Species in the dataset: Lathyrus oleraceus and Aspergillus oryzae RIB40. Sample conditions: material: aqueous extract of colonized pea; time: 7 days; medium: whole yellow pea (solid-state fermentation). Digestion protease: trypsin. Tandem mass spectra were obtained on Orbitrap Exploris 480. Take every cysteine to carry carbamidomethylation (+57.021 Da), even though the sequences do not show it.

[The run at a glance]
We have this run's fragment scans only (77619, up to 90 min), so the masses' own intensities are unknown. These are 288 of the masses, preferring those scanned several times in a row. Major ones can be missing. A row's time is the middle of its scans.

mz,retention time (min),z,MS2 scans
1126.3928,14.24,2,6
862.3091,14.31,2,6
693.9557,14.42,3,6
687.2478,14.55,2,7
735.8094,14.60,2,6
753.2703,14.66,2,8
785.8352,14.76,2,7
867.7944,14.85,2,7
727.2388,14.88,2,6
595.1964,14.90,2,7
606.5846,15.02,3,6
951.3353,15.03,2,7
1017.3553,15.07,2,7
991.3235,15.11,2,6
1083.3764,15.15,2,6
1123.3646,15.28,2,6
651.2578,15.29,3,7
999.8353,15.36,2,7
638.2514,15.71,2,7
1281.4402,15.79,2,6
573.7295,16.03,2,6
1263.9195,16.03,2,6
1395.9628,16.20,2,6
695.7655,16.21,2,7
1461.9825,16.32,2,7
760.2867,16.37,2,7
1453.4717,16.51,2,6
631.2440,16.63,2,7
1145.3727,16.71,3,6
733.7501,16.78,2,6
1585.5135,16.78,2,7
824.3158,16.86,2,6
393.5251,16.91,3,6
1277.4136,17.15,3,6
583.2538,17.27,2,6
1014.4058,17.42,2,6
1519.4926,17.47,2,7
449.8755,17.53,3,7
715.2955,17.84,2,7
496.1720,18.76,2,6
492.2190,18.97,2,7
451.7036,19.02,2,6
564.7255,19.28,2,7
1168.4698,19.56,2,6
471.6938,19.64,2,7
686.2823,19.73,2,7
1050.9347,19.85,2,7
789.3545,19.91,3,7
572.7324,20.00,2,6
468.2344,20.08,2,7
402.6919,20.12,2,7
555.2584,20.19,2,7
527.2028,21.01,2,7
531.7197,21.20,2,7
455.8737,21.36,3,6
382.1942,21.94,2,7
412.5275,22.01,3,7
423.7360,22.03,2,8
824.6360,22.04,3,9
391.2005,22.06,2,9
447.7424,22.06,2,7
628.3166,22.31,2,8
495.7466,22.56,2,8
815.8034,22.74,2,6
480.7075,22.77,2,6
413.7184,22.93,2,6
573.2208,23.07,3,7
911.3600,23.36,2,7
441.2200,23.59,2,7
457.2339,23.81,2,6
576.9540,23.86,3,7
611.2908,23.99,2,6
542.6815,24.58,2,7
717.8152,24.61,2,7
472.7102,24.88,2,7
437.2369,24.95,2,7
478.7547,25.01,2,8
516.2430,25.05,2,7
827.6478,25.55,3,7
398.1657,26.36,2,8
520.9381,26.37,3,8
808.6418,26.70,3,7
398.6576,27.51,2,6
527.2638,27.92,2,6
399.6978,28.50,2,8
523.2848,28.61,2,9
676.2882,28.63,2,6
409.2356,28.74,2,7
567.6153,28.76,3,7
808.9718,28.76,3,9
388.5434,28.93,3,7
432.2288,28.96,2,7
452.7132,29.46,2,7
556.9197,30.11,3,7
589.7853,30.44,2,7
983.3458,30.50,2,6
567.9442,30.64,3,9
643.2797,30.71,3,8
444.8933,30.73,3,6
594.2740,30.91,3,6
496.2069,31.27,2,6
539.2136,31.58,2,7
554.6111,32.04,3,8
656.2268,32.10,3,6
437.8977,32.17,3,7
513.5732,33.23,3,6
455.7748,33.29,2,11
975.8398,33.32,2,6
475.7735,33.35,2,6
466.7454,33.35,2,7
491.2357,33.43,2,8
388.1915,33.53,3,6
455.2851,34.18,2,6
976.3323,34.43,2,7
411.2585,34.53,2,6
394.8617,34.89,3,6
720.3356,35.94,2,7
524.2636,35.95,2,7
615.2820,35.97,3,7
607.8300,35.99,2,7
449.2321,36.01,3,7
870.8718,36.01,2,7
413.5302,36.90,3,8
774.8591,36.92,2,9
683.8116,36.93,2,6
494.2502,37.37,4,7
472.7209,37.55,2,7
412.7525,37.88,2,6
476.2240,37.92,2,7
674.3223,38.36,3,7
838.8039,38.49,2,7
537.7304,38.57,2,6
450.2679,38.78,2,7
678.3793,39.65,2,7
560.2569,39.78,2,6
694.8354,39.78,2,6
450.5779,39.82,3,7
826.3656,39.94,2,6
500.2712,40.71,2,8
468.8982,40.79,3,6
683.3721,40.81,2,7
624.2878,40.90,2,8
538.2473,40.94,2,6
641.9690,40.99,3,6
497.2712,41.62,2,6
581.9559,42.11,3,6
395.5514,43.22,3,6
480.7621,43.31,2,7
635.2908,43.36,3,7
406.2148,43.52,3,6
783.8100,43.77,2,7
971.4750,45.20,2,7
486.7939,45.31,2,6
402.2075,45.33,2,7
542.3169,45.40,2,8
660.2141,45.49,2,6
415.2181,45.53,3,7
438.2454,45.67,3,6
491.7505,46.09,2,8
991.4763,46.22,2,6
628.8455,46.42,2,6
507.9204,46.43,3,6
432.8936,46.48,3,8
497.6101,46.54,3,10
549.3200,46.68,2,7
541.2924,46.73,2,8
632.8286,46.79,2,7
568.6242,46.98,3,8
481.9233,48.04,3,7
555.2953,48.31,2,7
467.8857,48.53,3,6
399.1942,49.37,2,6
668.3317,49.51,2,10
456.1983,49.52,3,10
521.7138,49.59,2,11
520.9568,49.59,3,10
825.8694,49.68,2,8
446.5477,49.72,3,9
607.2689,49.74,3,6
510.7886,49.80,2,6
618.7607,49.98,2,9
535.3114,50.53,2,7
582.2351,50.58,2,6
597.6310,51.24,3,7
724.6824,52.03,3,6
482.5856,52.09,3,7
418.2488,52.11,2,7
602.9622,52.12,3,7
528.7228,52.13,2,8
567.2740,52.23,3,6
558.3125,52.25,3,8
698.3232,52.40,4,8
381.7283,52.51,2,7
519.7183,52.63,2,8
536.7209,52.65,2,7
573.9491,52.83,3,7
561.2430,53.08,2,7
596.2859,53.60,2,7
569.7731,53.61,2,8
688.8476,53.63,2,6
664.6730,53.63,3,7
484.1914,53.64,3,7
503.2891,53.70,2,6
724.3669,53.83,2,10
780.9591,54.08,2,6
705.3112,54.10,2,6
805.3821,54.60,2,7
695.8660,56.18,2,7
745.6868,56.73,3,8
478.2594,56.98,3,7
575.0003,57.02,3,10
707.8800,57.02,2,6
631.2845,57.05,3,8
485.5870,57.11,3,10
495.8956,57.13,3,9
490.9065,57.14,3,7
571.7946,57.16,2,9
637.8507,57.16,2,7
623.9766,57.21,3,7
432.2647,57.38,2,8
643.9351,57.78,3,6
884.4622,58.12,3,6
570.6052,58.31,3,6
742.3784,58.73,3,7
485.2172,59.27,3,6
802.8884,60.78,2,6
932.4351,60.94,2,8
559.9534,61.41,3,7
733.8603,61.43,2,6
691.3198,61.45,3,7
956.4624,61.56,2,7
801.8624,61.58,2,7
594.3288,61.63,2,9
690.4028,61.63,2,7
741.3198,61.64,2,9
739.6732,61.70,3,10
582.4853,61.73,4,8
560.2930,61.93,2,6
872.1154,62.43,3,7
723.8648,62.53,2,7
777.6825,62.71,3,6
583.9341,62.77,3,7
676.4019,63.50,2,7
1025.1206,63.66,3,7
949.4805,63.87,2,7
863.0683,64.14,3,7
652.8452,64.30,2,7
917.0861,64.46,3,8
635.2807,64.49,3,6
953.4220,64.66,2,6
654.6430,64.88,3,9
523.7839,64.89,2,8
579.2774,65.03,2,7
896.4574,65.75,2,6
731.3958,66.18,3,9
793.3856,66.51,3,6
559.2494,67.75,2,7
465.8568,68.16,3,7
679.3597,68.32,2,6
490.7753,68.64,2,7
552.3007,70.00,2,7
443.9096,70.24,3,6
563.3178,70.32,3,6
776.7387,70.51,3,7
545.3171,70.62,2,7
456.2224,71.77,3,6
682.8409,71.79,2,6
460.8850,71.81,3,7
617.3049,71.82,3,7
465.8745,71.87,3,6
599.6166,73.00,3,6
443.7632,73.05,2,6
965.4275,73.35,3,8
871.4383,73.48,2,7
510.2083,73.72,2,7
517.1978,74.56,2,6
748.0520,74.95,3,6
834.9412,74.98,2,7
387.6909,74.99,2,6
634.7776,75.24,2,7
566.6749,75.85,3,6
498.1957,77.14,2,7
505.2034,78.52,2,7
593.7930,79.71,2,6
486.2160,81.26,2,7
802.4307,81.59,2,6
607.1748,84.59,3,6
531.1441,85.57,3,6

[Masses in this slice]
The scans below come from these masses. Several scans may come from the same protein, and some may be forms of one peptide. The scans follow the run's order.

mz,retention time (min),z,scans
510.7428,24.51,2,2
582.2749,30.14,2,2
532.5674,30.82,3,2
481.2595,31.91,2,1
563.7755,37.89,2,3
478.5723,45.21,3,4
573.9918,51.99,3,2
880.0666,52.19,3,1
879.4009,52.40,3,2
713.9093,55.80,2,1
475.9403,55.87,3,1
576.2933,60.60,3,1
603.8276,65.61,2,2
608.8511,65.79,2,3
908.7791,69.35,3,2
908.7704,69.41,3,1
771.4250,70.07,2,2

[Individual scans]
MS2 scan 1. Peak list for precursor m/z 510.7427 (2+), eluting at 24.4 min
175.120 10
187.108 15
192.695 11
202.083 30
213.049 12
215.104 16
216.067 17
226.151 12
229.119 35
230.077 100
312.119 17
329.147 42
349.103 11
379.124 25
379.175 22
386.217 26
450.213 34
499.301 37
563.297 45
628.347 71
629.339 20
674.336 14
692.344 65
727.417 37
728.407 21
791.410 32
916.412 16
Possible identities:
1. NDVELAGM[Oxidation]R (0.99)
Protein: Probable Xaa-Pro aminopeptidase P (ampp, Q2U7S5)
Fragment matches:
175.120	y1
187.108	internal DV-CO
202.083	a2
213.049	b2-NH3
215.104	internal DV
229.119	internal VE
230.077	b2
312.119	b3-NH3
329.147	b3
379.175	y3
386.217	y4-CH4SO
450.213	y4
499.301	y5-CH4SO
563.297	y5
628.347	y6-CH4SO
674.336	y6-H2O
692.344	y6
791.410	y7

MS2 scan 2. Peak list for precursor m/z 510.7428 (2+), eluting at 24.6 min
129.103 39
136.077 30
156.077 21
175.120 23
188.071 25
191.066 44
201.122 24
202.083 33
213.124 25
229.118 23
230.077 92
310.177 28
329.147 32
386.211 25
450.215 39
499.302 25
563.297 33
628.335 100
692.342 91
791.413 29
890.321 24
Same precursor as scan 1 and at about the same time. The peaks in common include that scan's b2, b3, y1, y4, y5, y6 and y7.
Possible identities:
1. NDVELAGM[Oxidation]R (0.99)
Protein: Probable Xaa-Pro aminopeptidase P (ampp, Q2U7S5)
Fragment matches:
175.120	y1
202.083	a2
229.118	internal VE
230.077	b2
329.147	b3
450.215	y4
499.302	y5-CH4SO
563.297	y5
692.342	y6
791.413	y7

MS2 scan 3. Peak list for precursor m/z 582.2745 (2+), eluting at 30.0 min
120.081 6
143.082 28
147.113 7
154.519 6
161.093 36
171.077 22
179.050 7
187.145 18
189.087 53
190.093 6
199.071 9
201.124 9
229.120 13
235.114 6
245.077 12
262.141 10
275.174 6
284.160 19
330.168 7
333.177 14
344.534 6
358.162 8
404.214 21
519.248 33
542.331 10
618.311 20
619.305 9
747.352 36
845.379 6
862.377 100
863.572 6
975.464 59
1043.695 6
Possible identities:
1. STLDEVDAADK (0.99)
Protein: Probable Xaa-Pro aminopeptidase P (ampp, Q2U7S5)
Fragment matches:
143.082	internal AA
147.113	y1
161.093	a2
171.077	b2-H2O
189.087	b2
201.124	internal LD-CO
229.120	internal LD
245.077	internal DE
262.141	y2
284.160	b3-H2O
330.168	internal TLD
333.177	y3
358.162	internal LDE
404.214	y4
618.311	y6
747.352	y7
862.377	y8
975.464	y9

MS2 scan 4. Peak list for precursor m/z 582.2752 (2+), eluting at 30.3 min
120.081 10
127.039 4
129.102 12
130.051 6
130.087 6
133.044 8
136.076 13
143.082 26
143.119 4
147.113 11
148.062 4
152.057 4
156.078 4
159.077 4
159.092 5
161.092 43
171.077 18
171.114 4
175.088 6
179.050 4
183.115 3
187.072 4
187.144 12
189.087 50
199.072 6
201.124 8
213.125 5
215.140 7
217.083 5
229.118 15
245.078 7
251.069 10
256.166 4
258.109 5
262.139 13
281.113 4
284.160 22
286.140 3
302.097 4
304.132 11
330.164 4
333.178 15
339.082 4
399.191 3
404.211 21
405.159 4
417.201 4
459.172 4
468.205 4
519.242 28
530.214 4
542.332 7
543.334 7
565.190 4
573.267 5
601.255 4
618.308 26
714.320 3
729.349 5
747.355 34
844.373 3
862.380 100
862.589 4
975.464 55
The same precursor as scan 3 and at about the same time. Recurring here: scan 3's y1, y2, y3, y4, y6, y7, y8 and y9.
Possible identities:
1. STLDEVDAADK (0.99)
Protein: Probable Xaa-Pro aminopeptidase P (ampp, Q2U7S5)
Fragment matches:
129.102	y1-H2O
130.087	y1-NH3
143.082	internal AA
147.113	y1
159.077	internal DA-CO
161.092	a2
171.077	b2-H2O
187.072	internal DA
187.144	internal TL-CO
189.087	b2
201.124	internal LD-CO
215.140	internal TL
217.083	internal DE-CO
229.118	internal LD
245.078	internal DE
258.109	internal DAA
262.139	y2
284.160	b3-H2O
286.140	internal VDA
330.164	internal TLD
333.178	y3
399.191	b4-H2O
404.211	y4
417.201	b4
459.172	internal DEVD
519.242	y5
573.267	prec-H2O^2
618.308	y6
729.349	y7-H2O
747.355	y7
844.373	y8-H2O
862.380	y8
975.464	y9

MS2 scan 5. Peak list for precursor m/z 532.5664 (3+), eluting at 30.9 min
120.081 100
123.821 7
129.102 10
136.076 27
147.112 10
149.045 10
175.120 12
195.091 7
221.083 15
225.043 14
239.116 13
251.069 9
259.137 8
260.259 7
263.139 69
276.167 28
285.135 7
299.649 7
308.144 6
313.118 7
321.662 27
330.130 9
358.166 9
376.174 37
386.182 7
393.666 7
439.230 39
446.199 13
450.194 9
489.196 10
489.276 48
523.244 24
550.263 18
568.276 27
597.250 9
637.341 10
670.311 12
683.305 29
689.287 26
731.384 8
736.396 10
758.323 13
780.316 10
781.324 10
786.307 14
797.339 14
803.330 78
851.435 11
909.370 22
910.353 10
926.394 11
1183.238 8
Possible identities:
1. THHFFENDEYTR (0.99)
Protein: Probable Xaa-Pro aminopeptidase P (ampp, Q2U7S5)
Fragment matches:
120.081	immonium F
136.076	immonium Y
175.120	y1
239.116	b2
259.137	y2-NH3
276.167	y2
285.135	internal HF
358.166	b3-H2O
376.174	b3
439.230	y3
523.244	b4
550.263	y4-H2O
568.276	y4
670.311	b5
683.305	y5
780.316	y6-NH3
797.339	y6
909.370	y7-NH3
926.394	y7

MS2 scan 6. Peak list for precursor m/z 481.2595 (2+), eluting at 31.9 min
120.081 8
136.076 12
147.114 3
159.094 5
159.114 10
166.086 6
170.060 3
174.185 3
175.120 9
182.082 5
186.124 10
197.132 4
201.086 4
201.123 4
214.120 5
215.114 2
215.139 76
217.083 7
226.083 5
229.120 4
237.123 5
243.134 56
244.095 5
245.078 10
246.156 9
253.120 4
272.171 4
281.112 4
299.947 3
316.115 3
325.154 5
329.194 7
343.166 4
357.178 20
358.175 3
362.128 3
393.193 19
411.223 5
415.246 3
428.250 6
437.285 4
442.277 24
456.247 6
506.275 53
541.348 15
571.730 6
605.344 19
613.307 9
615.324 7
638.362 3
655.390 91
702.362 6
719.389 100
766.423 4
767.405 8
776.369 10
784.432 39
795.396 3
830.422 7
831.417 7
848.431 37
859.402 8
Possible identities:
1. IENVIM[Oxidation]AR (0.99)
Protein: Probable Xaa-Pro aminopeptidase P (ampp, Q2U7S5)
Fragment matches:
175.120	y1
186.124	internal NV-CO
214.120	internal NV
215.139	a2
226.083	internal EN-H2O
243.134	b2
244.095	internal EN
246.156	y2
329.194	y3-CH4SO
357.178	b3
393.193	y3
428.250	a4
442.277	y4-CH4SO
456.247	b4
506.275	y4
541.348	y5-CH4SO
605.344	y5
655.390	y6-CH4SO
702.362	y6-NH3
719.389	y6
784.432	y7-CH4SO
830.422	y7-H2O
848.431	y7

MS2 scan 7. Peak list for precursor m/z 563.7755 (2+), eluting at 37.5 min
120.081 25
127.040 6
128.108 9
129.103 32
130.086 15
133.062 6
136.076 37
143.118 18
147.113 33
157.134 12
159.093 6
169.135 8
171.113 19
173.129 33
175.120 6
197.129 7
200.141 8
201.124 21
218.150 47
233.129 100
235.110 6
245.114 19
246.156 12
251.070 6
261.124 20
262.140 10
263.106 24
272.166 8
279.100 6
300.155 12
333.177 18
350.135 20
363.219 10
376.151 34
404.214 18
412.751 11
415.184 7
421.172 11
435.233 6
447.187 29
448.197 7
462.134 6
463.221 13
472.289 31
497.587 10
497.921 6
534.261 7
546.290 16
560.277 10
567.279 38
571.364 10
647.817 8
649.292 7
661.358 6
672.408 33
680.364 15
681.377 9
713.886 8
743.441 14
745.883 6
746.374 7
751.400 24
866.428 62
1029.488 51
Possible identities:
1. PYDAIYADAK (0.99)
Protein: Probable Xaa-Pro aminopeptidase P (ampp, Q2U7S5)
Fragment matches:
129.103	y1-H2O
130.086	y1-NH3
136.076	immonium Y
147.113	y1
200.141	y2-H2O
201.124	y2-NH3
218.150	y2
233.129	a2
235.110	internal YA
261.124	b2
279.100	internal YD
300.155	internal DAI
333.177	y3
350.135	internal YDA
376.151	b3
404.214	y4
421.172	internal YADA
447.187	b4
463.221	internal YDAI
560.277	b5
567.279	y5
680.364	y6
751.400	y7
866.428	y8
1029.488	y9

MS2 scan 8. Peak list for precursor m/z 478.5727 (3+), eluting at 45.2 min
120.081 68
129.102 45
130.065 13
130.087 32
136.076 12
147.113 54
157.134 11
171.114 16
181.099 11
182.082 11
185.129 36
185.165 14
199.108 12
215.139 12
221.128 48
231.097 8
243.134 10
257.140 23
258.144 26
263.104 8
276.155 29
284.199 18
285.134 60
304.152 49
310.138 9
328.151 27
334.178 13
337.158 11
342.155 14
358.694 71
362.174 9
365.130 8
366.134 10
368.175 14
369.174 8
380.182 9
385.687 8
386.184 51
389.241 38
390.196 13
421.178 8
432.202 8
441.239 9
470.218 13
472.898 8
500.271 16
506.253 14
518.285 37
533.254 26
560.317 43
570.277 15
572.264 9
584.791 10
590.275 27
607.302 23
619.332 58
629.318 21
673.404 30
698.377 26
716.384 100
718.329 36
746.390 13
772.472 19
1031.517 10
Possible identities:
1. TFHFGQPTELEK (0.99)
Protein: Probable Xaa-Pro aminopeptidase P (ampp, Q2U7S5)
Fragment matches:
120.081	immonium F
129.102	y1-H2O
130.087	y1-NH3
147.113	y1
171.114	internal PT-CO
181.099	internal PT-H2O
199.108	internal PT
215.139	internal EL-CO
221.128	a2
231.097	internal TE
243.134	internal EL
257.140	internal FH-CO
258.144	y2-H2O
276.155	y2
285.134	internal FH
310.138	internal PTE-H2O
328.151	internal PTE
342.155	internal HFG
358.694	y6^2
368.175	b3-H2O
386.184	b3
389.241	y3
432.202	internal FHF
441.239	internal PTEL
470.218	internal HFGQ
472.898	prec-NH3^3
500.271	y4-H2O
518.285	y4
533.254	b4
570.277	internal PTELE
572.264	b5-H2O
584.791	y10-NH3^2
590.275	b5
619.332	y5
698.377	y6-H2O
716.384	y6
718.329	b6
1031.517	y9-NH3

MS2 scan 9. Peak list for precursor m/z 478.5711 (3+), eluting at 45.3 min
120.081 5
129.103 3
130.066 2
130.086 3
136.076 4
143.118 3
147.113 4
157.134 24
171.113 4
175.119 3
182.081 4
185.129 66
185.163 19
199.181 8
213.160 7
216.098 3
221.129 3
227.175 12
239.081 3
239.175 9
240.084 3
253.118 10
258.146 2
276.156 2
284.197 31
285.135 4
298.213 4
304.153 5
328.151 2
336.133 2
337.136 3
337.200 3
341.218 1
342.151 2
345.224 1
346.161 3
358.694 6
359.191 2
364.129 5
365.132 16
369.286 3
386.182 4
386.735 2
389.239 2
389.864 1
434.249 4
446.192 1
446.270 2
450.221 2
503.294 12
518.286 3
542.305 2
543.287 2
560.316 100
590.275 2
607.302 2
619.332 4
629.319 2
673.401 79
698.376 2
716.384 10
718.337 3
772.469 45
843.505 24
The same precursor as scan 8 and at about the same time. The peaks in common include scan 8's b6, y1, y2, y3, y4, y5, y6 and y6^2.
Possible identities:
1. TFHFGQPTELEK (0.90)
Protein: Probable Xaa-Pro aminopeptidase P (ampp, Q2U7S5)
Fragment matches:
120.081	immonium F
129.103	y1-H2O
130.066	y2-NH3^2
130.086	y1-NH3
147.113	y1
221.129	a2
258.146	y2-H2O
276.156	y2
358.694	y6^2
386.182	b3
389.239	y3
518.286	y4
590.275	b5
619.332	y5
698.376	y6-H2O
716.384	y6
718.337	b6

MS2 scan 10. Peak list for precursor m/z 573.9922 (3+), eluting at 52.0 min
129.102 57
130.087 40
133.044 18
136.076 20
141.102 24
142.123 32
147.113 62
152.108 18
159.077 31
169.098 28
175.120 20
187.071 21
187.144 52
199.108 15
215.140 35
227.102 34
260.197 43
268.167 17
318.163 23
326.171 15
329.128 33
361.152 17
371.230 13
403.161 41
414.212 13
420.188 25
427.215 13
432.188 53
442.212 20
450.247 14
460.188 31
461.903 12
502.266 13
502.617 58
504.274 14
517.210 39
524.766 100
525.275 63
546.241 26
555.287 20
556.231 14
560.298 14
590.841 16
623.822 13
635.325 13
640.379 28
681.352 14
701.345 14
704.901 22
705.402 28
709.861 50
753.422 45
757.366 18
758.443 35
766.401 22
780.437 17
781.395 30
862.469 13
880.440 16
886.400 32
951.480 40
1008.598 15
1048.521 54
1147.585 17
Possible identities:
1. LTPEVTAHLGQDVVIK (0.99)
Protein: Probable Xaa-Pro aminopeptidase P (ampp, Q2U7S5)
Fragment matches:
129.102	y1-H2O
130.087	y1-NH3
147.113	y1
187.144	a2
215.140	b2
260.197	y2
326.171	internal PEV
502.617	y14^3
590.841	y11^2
640.379	y12^2
681.352	b13^2
704.901	y13^2
705.402	y13^2 isotope
753.422	y14^2
758.443	y7
1008.598	y9

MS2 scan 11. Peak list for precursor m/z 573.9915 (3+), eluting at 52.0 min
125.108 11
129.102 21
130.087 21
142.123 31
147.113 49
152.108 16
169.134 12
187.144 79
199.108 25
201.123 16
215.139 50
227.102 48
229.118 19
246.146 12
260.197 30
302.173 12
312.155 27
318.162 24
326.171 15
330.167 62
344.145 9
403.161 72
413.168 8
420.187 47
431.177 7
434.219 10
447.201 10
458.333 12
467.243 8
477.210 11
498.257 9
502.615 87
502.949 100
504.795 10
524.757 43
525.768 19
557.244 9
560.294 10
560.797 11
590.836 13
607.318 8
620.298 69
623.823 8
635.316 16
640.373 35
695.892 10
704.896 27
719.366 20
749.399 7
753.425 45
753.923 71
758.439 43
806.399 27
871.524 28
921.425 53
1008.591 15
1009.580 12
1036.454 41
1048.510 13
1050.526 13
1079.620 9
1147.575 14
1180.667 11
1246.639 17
The same precursor as scan 10 and at about the same time. Recurring here: scan 10's y2, y7, y9, y11^2, y12^2, y13^2, y14^2 and y14^3.
Possible identities:
1. LTPEVTAHLGQDVVIK (0.99)
Protein: Probable Xaa-Pro aminopeptidase P (ampp, Q2U7S5)
Fragment matches:
129.102	y1-H2O
130.087	y1-NH3
147.113	y1
187.144	a2
215.139	b2
260.197	y2
312.155	internal EVT-H2O
326.171	internal PEV
330.167	internal EVT
458.333	y4
498.257	internal PEVTA
502.615	y14^3
502.949	y14^3 isotope
504.795	y9^2
590.836	y11^2
635.316	internal PEVTAH
640.373	y12^2
695.892	y13-H2O^2
704.896	y13^2
753.425	y14^2
753.923	y14^2 isotope
758.439	y7
871.524	y8
1008.591	y9
1079.620	y10
1180.667	y11

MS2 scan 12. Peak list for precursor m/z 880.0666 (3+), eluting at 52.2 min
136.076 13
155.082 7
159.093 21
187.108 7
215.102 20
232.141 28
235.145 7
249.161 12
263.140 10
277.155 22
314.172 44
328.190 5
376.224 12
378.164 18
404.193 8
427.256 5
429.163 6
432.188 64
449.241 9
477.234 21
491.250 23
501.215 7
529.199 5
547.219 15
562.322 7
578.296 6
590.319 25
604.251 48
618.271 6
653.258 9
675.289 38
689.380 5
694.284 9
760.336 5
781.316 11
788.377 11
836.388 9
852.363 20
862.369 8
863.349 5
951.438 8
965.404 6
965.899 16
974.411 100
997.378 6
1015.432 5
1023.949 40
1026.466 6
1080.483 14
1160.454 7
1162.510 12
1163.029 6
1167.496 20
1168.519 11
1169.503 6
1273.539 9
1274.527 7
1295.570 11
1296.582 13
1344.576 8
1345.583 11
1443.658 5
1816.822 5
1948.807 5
Possible identities:
1. VDVYIVPSEDSHQSEYIAPCDGR as its M+2 isotope (0.99)
Protein: Probable Xaa-Pro aminopeptidase P (ampp, Q2U7S5)
Fragment matches:
136.076	immonium Y
187.108	a2
215.102	b2
232.141	y2
235.145	internal VY-CO
249.161	internal YI-CO
263.140	internal VY
277.155	internal YI
314.172	b3
376.224	internal VYI
378.164	internal DVY
429.163	internal PSED
449.241	a4
477.234	b4
491.250	internal DVYI
562.322	a5
590.319	b5
604.251	y5
653.258	internal PSEDSH
675.289	y6
689.380	b6
760.336	y13^2
788.377	y7
951.438	y8
965.404	y17-H2O^2
965.899	y17-NH3^2
974.411	y17^2
1015.432	y18-NH3^2
1023.949	y18^2
1080.483	y9
1295.570	y11
1296.582	y11 isotope

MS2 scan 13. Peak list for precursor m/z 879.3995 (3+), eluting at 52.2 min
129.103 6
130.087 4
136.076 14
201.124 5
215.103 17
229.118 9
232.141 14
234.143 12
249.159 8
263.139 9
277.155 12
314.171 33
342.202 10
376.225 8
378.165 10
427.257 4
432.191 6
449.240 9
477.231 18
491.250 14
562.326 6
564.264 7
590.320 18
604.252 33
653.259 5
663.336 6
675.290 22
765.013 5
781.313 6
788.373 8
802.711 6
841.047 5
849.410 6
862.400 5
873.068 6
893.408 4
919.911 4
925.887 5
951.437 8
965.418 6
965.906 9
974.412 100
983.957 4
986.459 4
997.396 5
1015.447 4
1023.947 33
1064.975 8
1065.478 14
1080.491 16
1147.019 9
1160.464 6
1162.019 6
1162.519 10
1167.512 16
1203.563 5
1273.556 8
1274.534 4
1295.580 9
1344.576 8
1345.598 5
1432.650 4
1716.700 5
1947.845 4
Possible identities:
1. VDVYIVPSEDSHQSEYIAPCDGR (0.99)
Protein: Probable Xaa-Pro aminopeptidase P (ampp, Q2U7S5)
Fragment matches:
136.076	immonium Y
215.103	b2
232.141	y2
249.159	internal YI-CO
263.139	internal VY
277.155	internal YI
314.171	b3
376.225	internal VYI
378.165	internal DVY
449.240	a4
477.231	b4
491.250	internal DVYI
562.326	a5
590.320	b5
604.252	y5
675.290	y6
788.373	y7
925.887	y16^2
951.437	y8
965.906	y17-NH3^2
974.412	y17^2
1023.947	y18^2
1162.019	y20^2
1162.519	y20^2 isotope
1167.512	y10
1295.580	y11

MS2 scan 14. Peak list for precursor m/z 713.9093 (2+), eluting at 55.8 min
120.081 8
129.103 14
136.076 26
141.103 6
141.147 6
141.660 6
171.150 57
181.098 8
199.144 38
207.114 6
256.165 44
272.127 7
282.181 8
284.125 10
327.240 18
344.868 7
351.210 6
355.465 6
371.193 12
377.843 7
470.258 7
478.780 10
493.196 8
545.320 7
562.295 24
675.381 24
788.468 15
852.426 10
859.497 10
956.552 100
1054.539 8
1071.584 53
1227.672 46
Possible identities:
1. VVGVDPALITASGAR as its M+1 isotope (0.99)
Protein: Probable Xaa-Pro aminopeptidase P (ampp, Q2U7S5)
Fragment matches:
171.150	a2
199.144	b2
256.165	b3
272.127	internal GVD
282.181	internal PAL
284.125	internal DPA
371.193	internal VGVD
470.258	b5
478.780	y10^2
562.295	y6
675.381	y7
788.468	y8
859.497	y9
956.552	y10
1054.539	y11-NH3
1071.584	y11
1227.672	y13

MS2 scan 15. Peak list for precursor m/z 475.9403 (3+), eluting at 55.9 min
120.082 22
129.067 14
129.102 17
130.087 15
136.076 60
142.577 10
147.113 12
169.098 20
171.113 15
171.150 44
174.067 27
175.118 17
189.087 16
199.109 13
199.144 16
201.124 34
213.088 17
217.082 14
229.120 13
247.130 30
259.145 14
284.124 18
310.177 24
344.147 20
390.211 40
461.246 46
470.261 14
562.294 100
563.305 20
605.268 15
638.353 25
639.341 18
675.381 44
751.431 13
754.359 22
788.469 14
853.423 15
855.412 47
Possible identities:
1. VVGVDPALITASGAR (0.99)
Protein: Probable Xaa-Pro aminopeptidase P (ampp, Q2U7S5)
Fragment matches:
171.150	a2
175.118	y1
199.144	b2
284.124	internal DPA
390.211	y4
461.246	y5
470.261	b5
562.294	y6
638.353	b7
675.381	y7
751.431	b8
788.469	y8

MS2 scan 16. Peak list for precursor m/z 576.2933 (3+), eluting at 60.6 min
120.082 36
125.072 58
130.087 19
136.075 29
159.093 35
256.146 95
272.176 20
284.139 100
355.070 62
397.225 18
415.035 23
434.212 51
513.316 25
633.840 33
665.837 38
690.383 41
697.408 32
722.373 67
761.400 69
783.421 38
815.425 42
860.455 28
Possible identities:
1. PWLGFEHVTM[Oxidation]APIGR (0.90)
Protein: Probable Xaa-Pro aminopeptidase P (ampp, Q2U7S5)
Fragment matches:
120.082	immonium F
159.093	immonium W
256.146	a2
284.139	b2
397.225	b3
434.212	b7^2
513.316	y5
665.837	y12^2
722.373	y13^2
761.400	y7
783.421	y14-CH4SO^2
815.425	y14^2
860.455	y8

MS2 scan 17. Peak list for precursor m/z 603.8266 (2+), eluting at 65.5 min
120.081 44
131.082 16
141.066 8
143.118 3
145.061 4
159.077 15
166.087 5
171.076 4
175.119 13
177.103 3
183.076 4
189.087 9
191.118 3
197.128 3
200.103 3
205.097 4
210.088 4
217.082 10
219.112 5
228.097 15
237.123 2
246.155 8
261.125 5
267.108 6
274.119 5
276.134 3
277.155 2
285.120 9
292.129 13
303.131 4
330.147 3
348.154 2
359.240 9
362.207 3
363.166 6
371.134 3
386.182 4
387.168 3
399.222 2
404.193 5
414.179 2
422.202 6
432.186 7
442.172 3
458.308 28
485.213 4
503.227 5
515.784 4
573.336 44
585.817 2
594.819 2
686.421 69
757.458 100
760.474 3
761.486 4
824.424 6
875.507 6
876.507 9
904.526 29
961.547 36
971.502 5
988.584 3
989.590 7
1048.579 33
Possible identities:
1. GTSGFALDVLAR (0.99)
Protein: Probable Xaa-Pro aminopeptidase P (ampp, Q2U7S5)
Fragment matches:
120.081	immonium F
131.082	a2
141.066	b2-H2O
145.061	internal SG
159.077	b2
171.076	internal TS-H2O
175.119	y1
177.103	internal GF-CO
189.087	internal TS
191.118	internal FA-CO
205.097	internal GF
219.112	internal FA
228.097	b3-H2O
246.155	y2
274.119	internal SGF-H2O
276.134	internal GFA
285.120	b4-H2O
292.129	internal SGF
303.131	b4
359.240	y3
363.166	internal SGFA
399.222	internal ALDV
432.186	b5-H2O
458.308	y4
503.227	b6-H2O
515.784	y10-H2O^2
573.336	y5
594.819	prec-H2O^2
686.421	y6
757.458	y7
904.526	y8
961.547	y9
1048.579	y10

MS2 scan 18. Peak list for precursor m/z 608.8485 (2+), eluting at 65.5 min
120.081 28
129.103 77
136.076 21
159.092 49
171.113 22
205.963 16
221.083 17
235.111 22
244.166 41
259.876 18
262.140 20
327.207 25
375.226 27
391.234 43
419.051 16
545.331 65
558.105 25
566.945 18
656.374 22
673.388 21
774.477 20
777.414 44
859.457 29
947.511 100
Possible identities:
1. GVIGLDTAVFPK (0.98)
Protein: Probable Xaa-Pro aminopeptidase P (ampp, Q2U7S5)
Fragment matches:
120.081	immonium F
129.103	a2
171.113	internal IG
244.166	y2
327.207	b4
391.234	y3
656.374	b7
777.414	y7
947.511	y9

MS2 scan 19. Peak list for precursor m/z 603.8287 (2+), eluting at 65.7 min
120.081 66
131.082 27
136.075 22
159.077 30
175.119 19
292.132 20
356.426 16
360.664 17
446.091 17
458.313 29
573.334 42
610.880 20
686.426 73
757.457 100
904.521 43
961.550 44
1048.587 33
Same precursor as scan 17 and at about the same time. The peaks in common include scan 17's y1, y4, y5, y6, y7, y8, y9 and y10.
Possible identities:
1. GTSGFALDVLAR (0.99)
Protein: Probable Xaa-Pro aminopeptidase P (ampp, Q2U7S5)
Fragment matches:
120.081	immonium F
131.082	a2
159.077	b2
175.119	y1
292.132	internal SGF
458.313	y4
573.334	y5
686.426	y6
757.457	y7
904.521	y8
961.550	y9
1048.587	y10

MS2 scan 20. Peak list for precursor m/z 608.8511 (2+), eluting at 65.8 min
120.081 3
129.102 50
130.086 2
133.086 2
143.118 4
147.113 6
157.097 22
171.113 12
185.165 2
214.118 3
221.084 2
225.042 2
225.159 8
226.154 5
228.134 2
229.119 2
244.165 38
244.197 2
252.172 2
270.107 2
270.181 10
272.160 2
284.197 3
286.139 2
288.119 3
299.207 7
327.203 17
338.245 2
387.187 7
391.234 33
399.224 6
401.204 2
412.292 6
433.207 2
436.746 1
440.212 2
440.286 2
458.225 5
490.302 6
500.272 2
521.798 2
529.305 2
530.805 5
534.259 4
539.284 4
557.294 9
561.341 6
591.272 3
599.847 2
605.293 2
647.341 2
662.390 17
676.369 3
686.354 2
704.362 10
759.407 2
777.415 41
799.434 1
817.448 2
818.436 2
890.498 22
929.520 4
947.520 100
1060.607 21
The same precursor as scan 18 and at about the same time. The peaks in common include that scan's b4, y2, y3, y7 and y9.
Possible identities:
1. GVIGLDTAVFPK (0.99)
Protein: Probable Xaa-Pro aminopeptidase P (ampp, Q2U7S5)
Fragment matches:
120.081	immonium F
129.102	a2
130.086	y1-NH3
143.118	internal IG-CO
147.113	y1
157.097	b2
171.113	internal IG
226.154	y2-H2O
229.119	internal LD
244.165	y2
252.172	b3-H2O
270.107	internal DTA-H2O
270.181	b3
272.160	internal TAV
284.197	internal IGL
286.139	internal GLD
288.119	internal DTA
299.207	a4
327.203	b4
387.187	internal GLDT
391.234	y3
399.224	internal IGLD
401.204	internal LDTA
412.292	a5
436.746	y8-H2O^2
440.286	b5
490.302	y4
521.798	y10-H2O^2
530.805	y10^2
561.341	y5
599.847	prec-H2O^2
662.390	y6
759.407	y7-H2O
777.415	y7
890.498	y8
947.520	y9
1060.607	y10

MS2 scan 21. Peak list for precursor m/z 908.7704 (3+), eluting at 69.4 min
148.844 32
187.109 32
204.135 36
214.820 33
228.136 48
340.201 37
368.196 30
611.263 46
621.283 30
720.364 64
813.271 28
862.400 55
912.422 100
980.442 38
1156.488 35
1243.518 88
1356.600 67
Possible identities:
1. VQYTEVPIAPGNVISDEPGFYEDGK (0.90)
Protein: Probable Xaa-Pro aminopeptidase P (ampp, Q2U7S5)
Fragment matches:
187.109	y2-NH3
204.135	y2
228.136	b2
368.196	internal PGNV
611.263	y5
621.283	b5
720.364	b6
862.400	y16^2
912.422	y8
1156.488	y10
1243.518	y11
1356.600	y12

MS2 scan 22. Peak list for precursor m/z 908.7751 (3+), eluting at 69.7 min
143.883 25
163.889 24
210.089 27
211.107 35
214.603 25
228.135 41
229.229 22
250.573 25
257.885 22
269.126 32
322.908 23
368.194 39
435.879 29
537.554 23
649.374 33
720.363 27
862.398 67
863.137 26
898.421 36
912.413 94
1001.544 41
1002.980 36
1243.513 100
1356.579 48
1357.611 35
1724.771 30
The same precursor as scan 21 and at about the same time. Recurring here: scan 21's b2, b6, y8, y11, y12 and y16^2.
Possible identities:
1. VQYTEVPIAPGNVISDEPGFYEDGK (0.90)
Protein: Probable Xaa-Pro aminopeptidase P (ampp, Q2U7S5)
Fragment matches:
211.107	b2-NH3
228.135	b2
269.126	internal PGN
368.194	internal PGNV
720.363	b6
862.398	y16^2
912.413	y8
1001.544	b9
1002.980	y19^2
1243.513	y11
1356.579	y12

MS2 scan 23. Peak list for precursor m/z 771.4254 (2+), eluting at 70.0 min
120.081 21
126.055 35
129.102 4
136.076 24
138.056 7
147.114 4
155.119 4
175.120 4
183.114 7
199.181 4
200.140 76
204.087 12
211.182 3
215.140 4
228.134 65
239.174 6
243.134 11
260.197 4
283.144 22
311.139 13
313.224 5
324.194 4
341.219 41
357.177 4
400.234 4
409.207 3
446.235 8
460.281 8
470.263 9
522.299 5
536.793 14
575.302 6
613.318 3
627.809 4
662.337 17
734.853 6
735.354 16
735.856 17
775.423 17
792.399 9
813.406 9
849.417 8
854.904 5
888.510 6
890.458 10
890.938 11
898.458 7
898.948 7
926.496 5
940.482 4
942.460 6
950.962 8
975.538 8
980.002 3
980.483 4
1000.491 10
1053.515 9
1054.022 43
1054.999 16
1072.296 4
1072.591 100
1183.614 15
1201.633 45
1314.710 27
Possible identities:
1. NLIEPSLLSDAELK (0.99)
Protein: Probable Xaa-Pro aminopeptidase P (ampp, Q2U7S5)
Fragment matches:
129.102	y1-H2O
147.114	y1
200.140	a2
215.140	internal IE-CO
228.134	b2
243.134	internal IE
260.197	y2
313.224	a3
324.194	b3-NH3
341.219	b3
460.281	y4
470.263	b4
536.793	y10^2
575.302	y5
613.318	internal PSLLSD
662.337	y6
775.423	y7
888.510	y8
975.538	y9
1072.591	y10
1183.614	y11-H2O
1201.633	y11
1314.710	y12

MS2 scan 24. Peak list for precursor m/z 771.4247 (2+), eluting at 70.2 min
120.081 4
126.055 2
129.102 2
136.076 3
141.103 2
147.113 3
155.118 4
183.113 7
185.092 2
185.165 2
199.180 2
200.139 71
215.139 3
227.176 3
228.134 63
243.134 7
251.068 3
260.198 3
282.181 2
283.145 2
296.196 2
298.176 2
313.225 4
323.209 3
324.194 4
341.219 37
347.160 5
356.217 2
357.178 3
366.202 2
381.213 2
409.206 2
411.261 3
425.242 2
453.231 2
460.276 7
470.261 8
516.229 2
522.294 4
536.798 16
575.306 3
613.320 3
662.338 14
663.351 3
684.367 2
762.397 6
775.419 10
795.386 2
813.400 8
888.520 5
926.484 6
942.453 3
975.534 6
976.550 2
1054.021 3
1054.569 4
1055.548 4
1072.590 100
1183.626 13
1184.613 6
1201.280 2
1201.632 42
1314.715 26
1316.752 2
The same precursor as scan 23 and at about the same time. Recurring here: that scan's y5, y6, y7, y9, y10, y10^2, y11 and y12.
Possible identities:
1. NLIEPSLLSDAELK (0.99)
Protein: Probable Xaa-Pro aminopeptidase P (ampp, Q2U7S5)
Fragment matches:
129.102	y1-H2O
147.113	y1
185.092	internal PS
199.180	internal LI-CO
200.139	a2
215.139	internal IE-CO
227.176	internal LI
228.134	b2
243.134	internal IE
260.198	y2
298.176	internal PSL
313.225	a3
323.209	b3-H2O
324.194	b3-NH3
341.219	b3
356.217	internal LIE
411.261	internal PSLL
453.231	b4-NH3
460.276	y4
470.261	b4
536.798	y10^2
575.306	y5
613.320	internal PSLLSD
662.338	y6
775.419	y7
975.534	y9
1054.569	y10-H2O
1072.590	y10
1183.626	y11-H2O
1184.613	y11-NH3
1201.632	y11
1314.715	y12

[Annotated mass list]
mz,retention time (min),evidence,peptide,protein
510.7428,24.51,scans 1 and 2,NDVELAGM[Oxidation]R,ampp
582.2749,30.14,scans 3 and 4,STLDEVDAADK,ampp
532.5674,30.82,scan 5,THHFFENDEYTR,ampp
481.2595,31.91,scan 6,IENVIM[Oxidation]AR,ampp
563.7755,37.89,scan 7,PYDAIYADAK,ampp
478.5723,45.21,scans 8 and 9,TFHFGQPTELEK,ampp
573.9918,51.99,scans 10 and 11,LTPEVTAHLGQDVVIK,ampp
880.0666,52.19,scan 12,VDVYIVPSEDSHQSEYIAPCDGR as its M+2 isotope,ampp
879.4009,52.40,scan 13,VDVYIVPSEDSHQSEYIAPCDGR,ampp
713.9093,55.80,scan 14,VVGVDPALITASGAR as its M+1 isotope,ampp
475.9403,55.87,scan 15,VVGVDPALITASGAR,ampp
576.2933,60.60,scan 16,PWLGFEHVTM[Oxidation]APIGR,ampp
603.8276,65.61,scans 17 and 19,GTSGFALDVLAR,ampp
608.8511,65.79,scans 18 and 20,GVIGLDTAVFPK,ampp
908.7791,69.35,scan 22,VQYTEVPIAPGNVISDEPGFYEDGK,ampp
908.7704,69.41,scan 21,VQYTEVPIAPGNVISDEPGFYEDGK,ampp
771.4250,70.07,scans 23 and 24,NLIEPSLLSDAELK,ampp

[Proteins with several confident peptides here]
- Scans 1, 2, 3, 4, 5, 6, 7, 8, 9, 10, 11, 12, 13, 14, 15, 16, 17, 18, 19, 20, 21, 22, 23 and 24: 14 peptides of Probable Xaa-Pro aminopeptidase P (ampp, Q2U7S5). These scans cover residues 62-84, 151-165, 278-303, 355-363, 389-399, 464-475, 484-507, 542-566, 571-578, 590-618 and 631-642 of its 654 residues.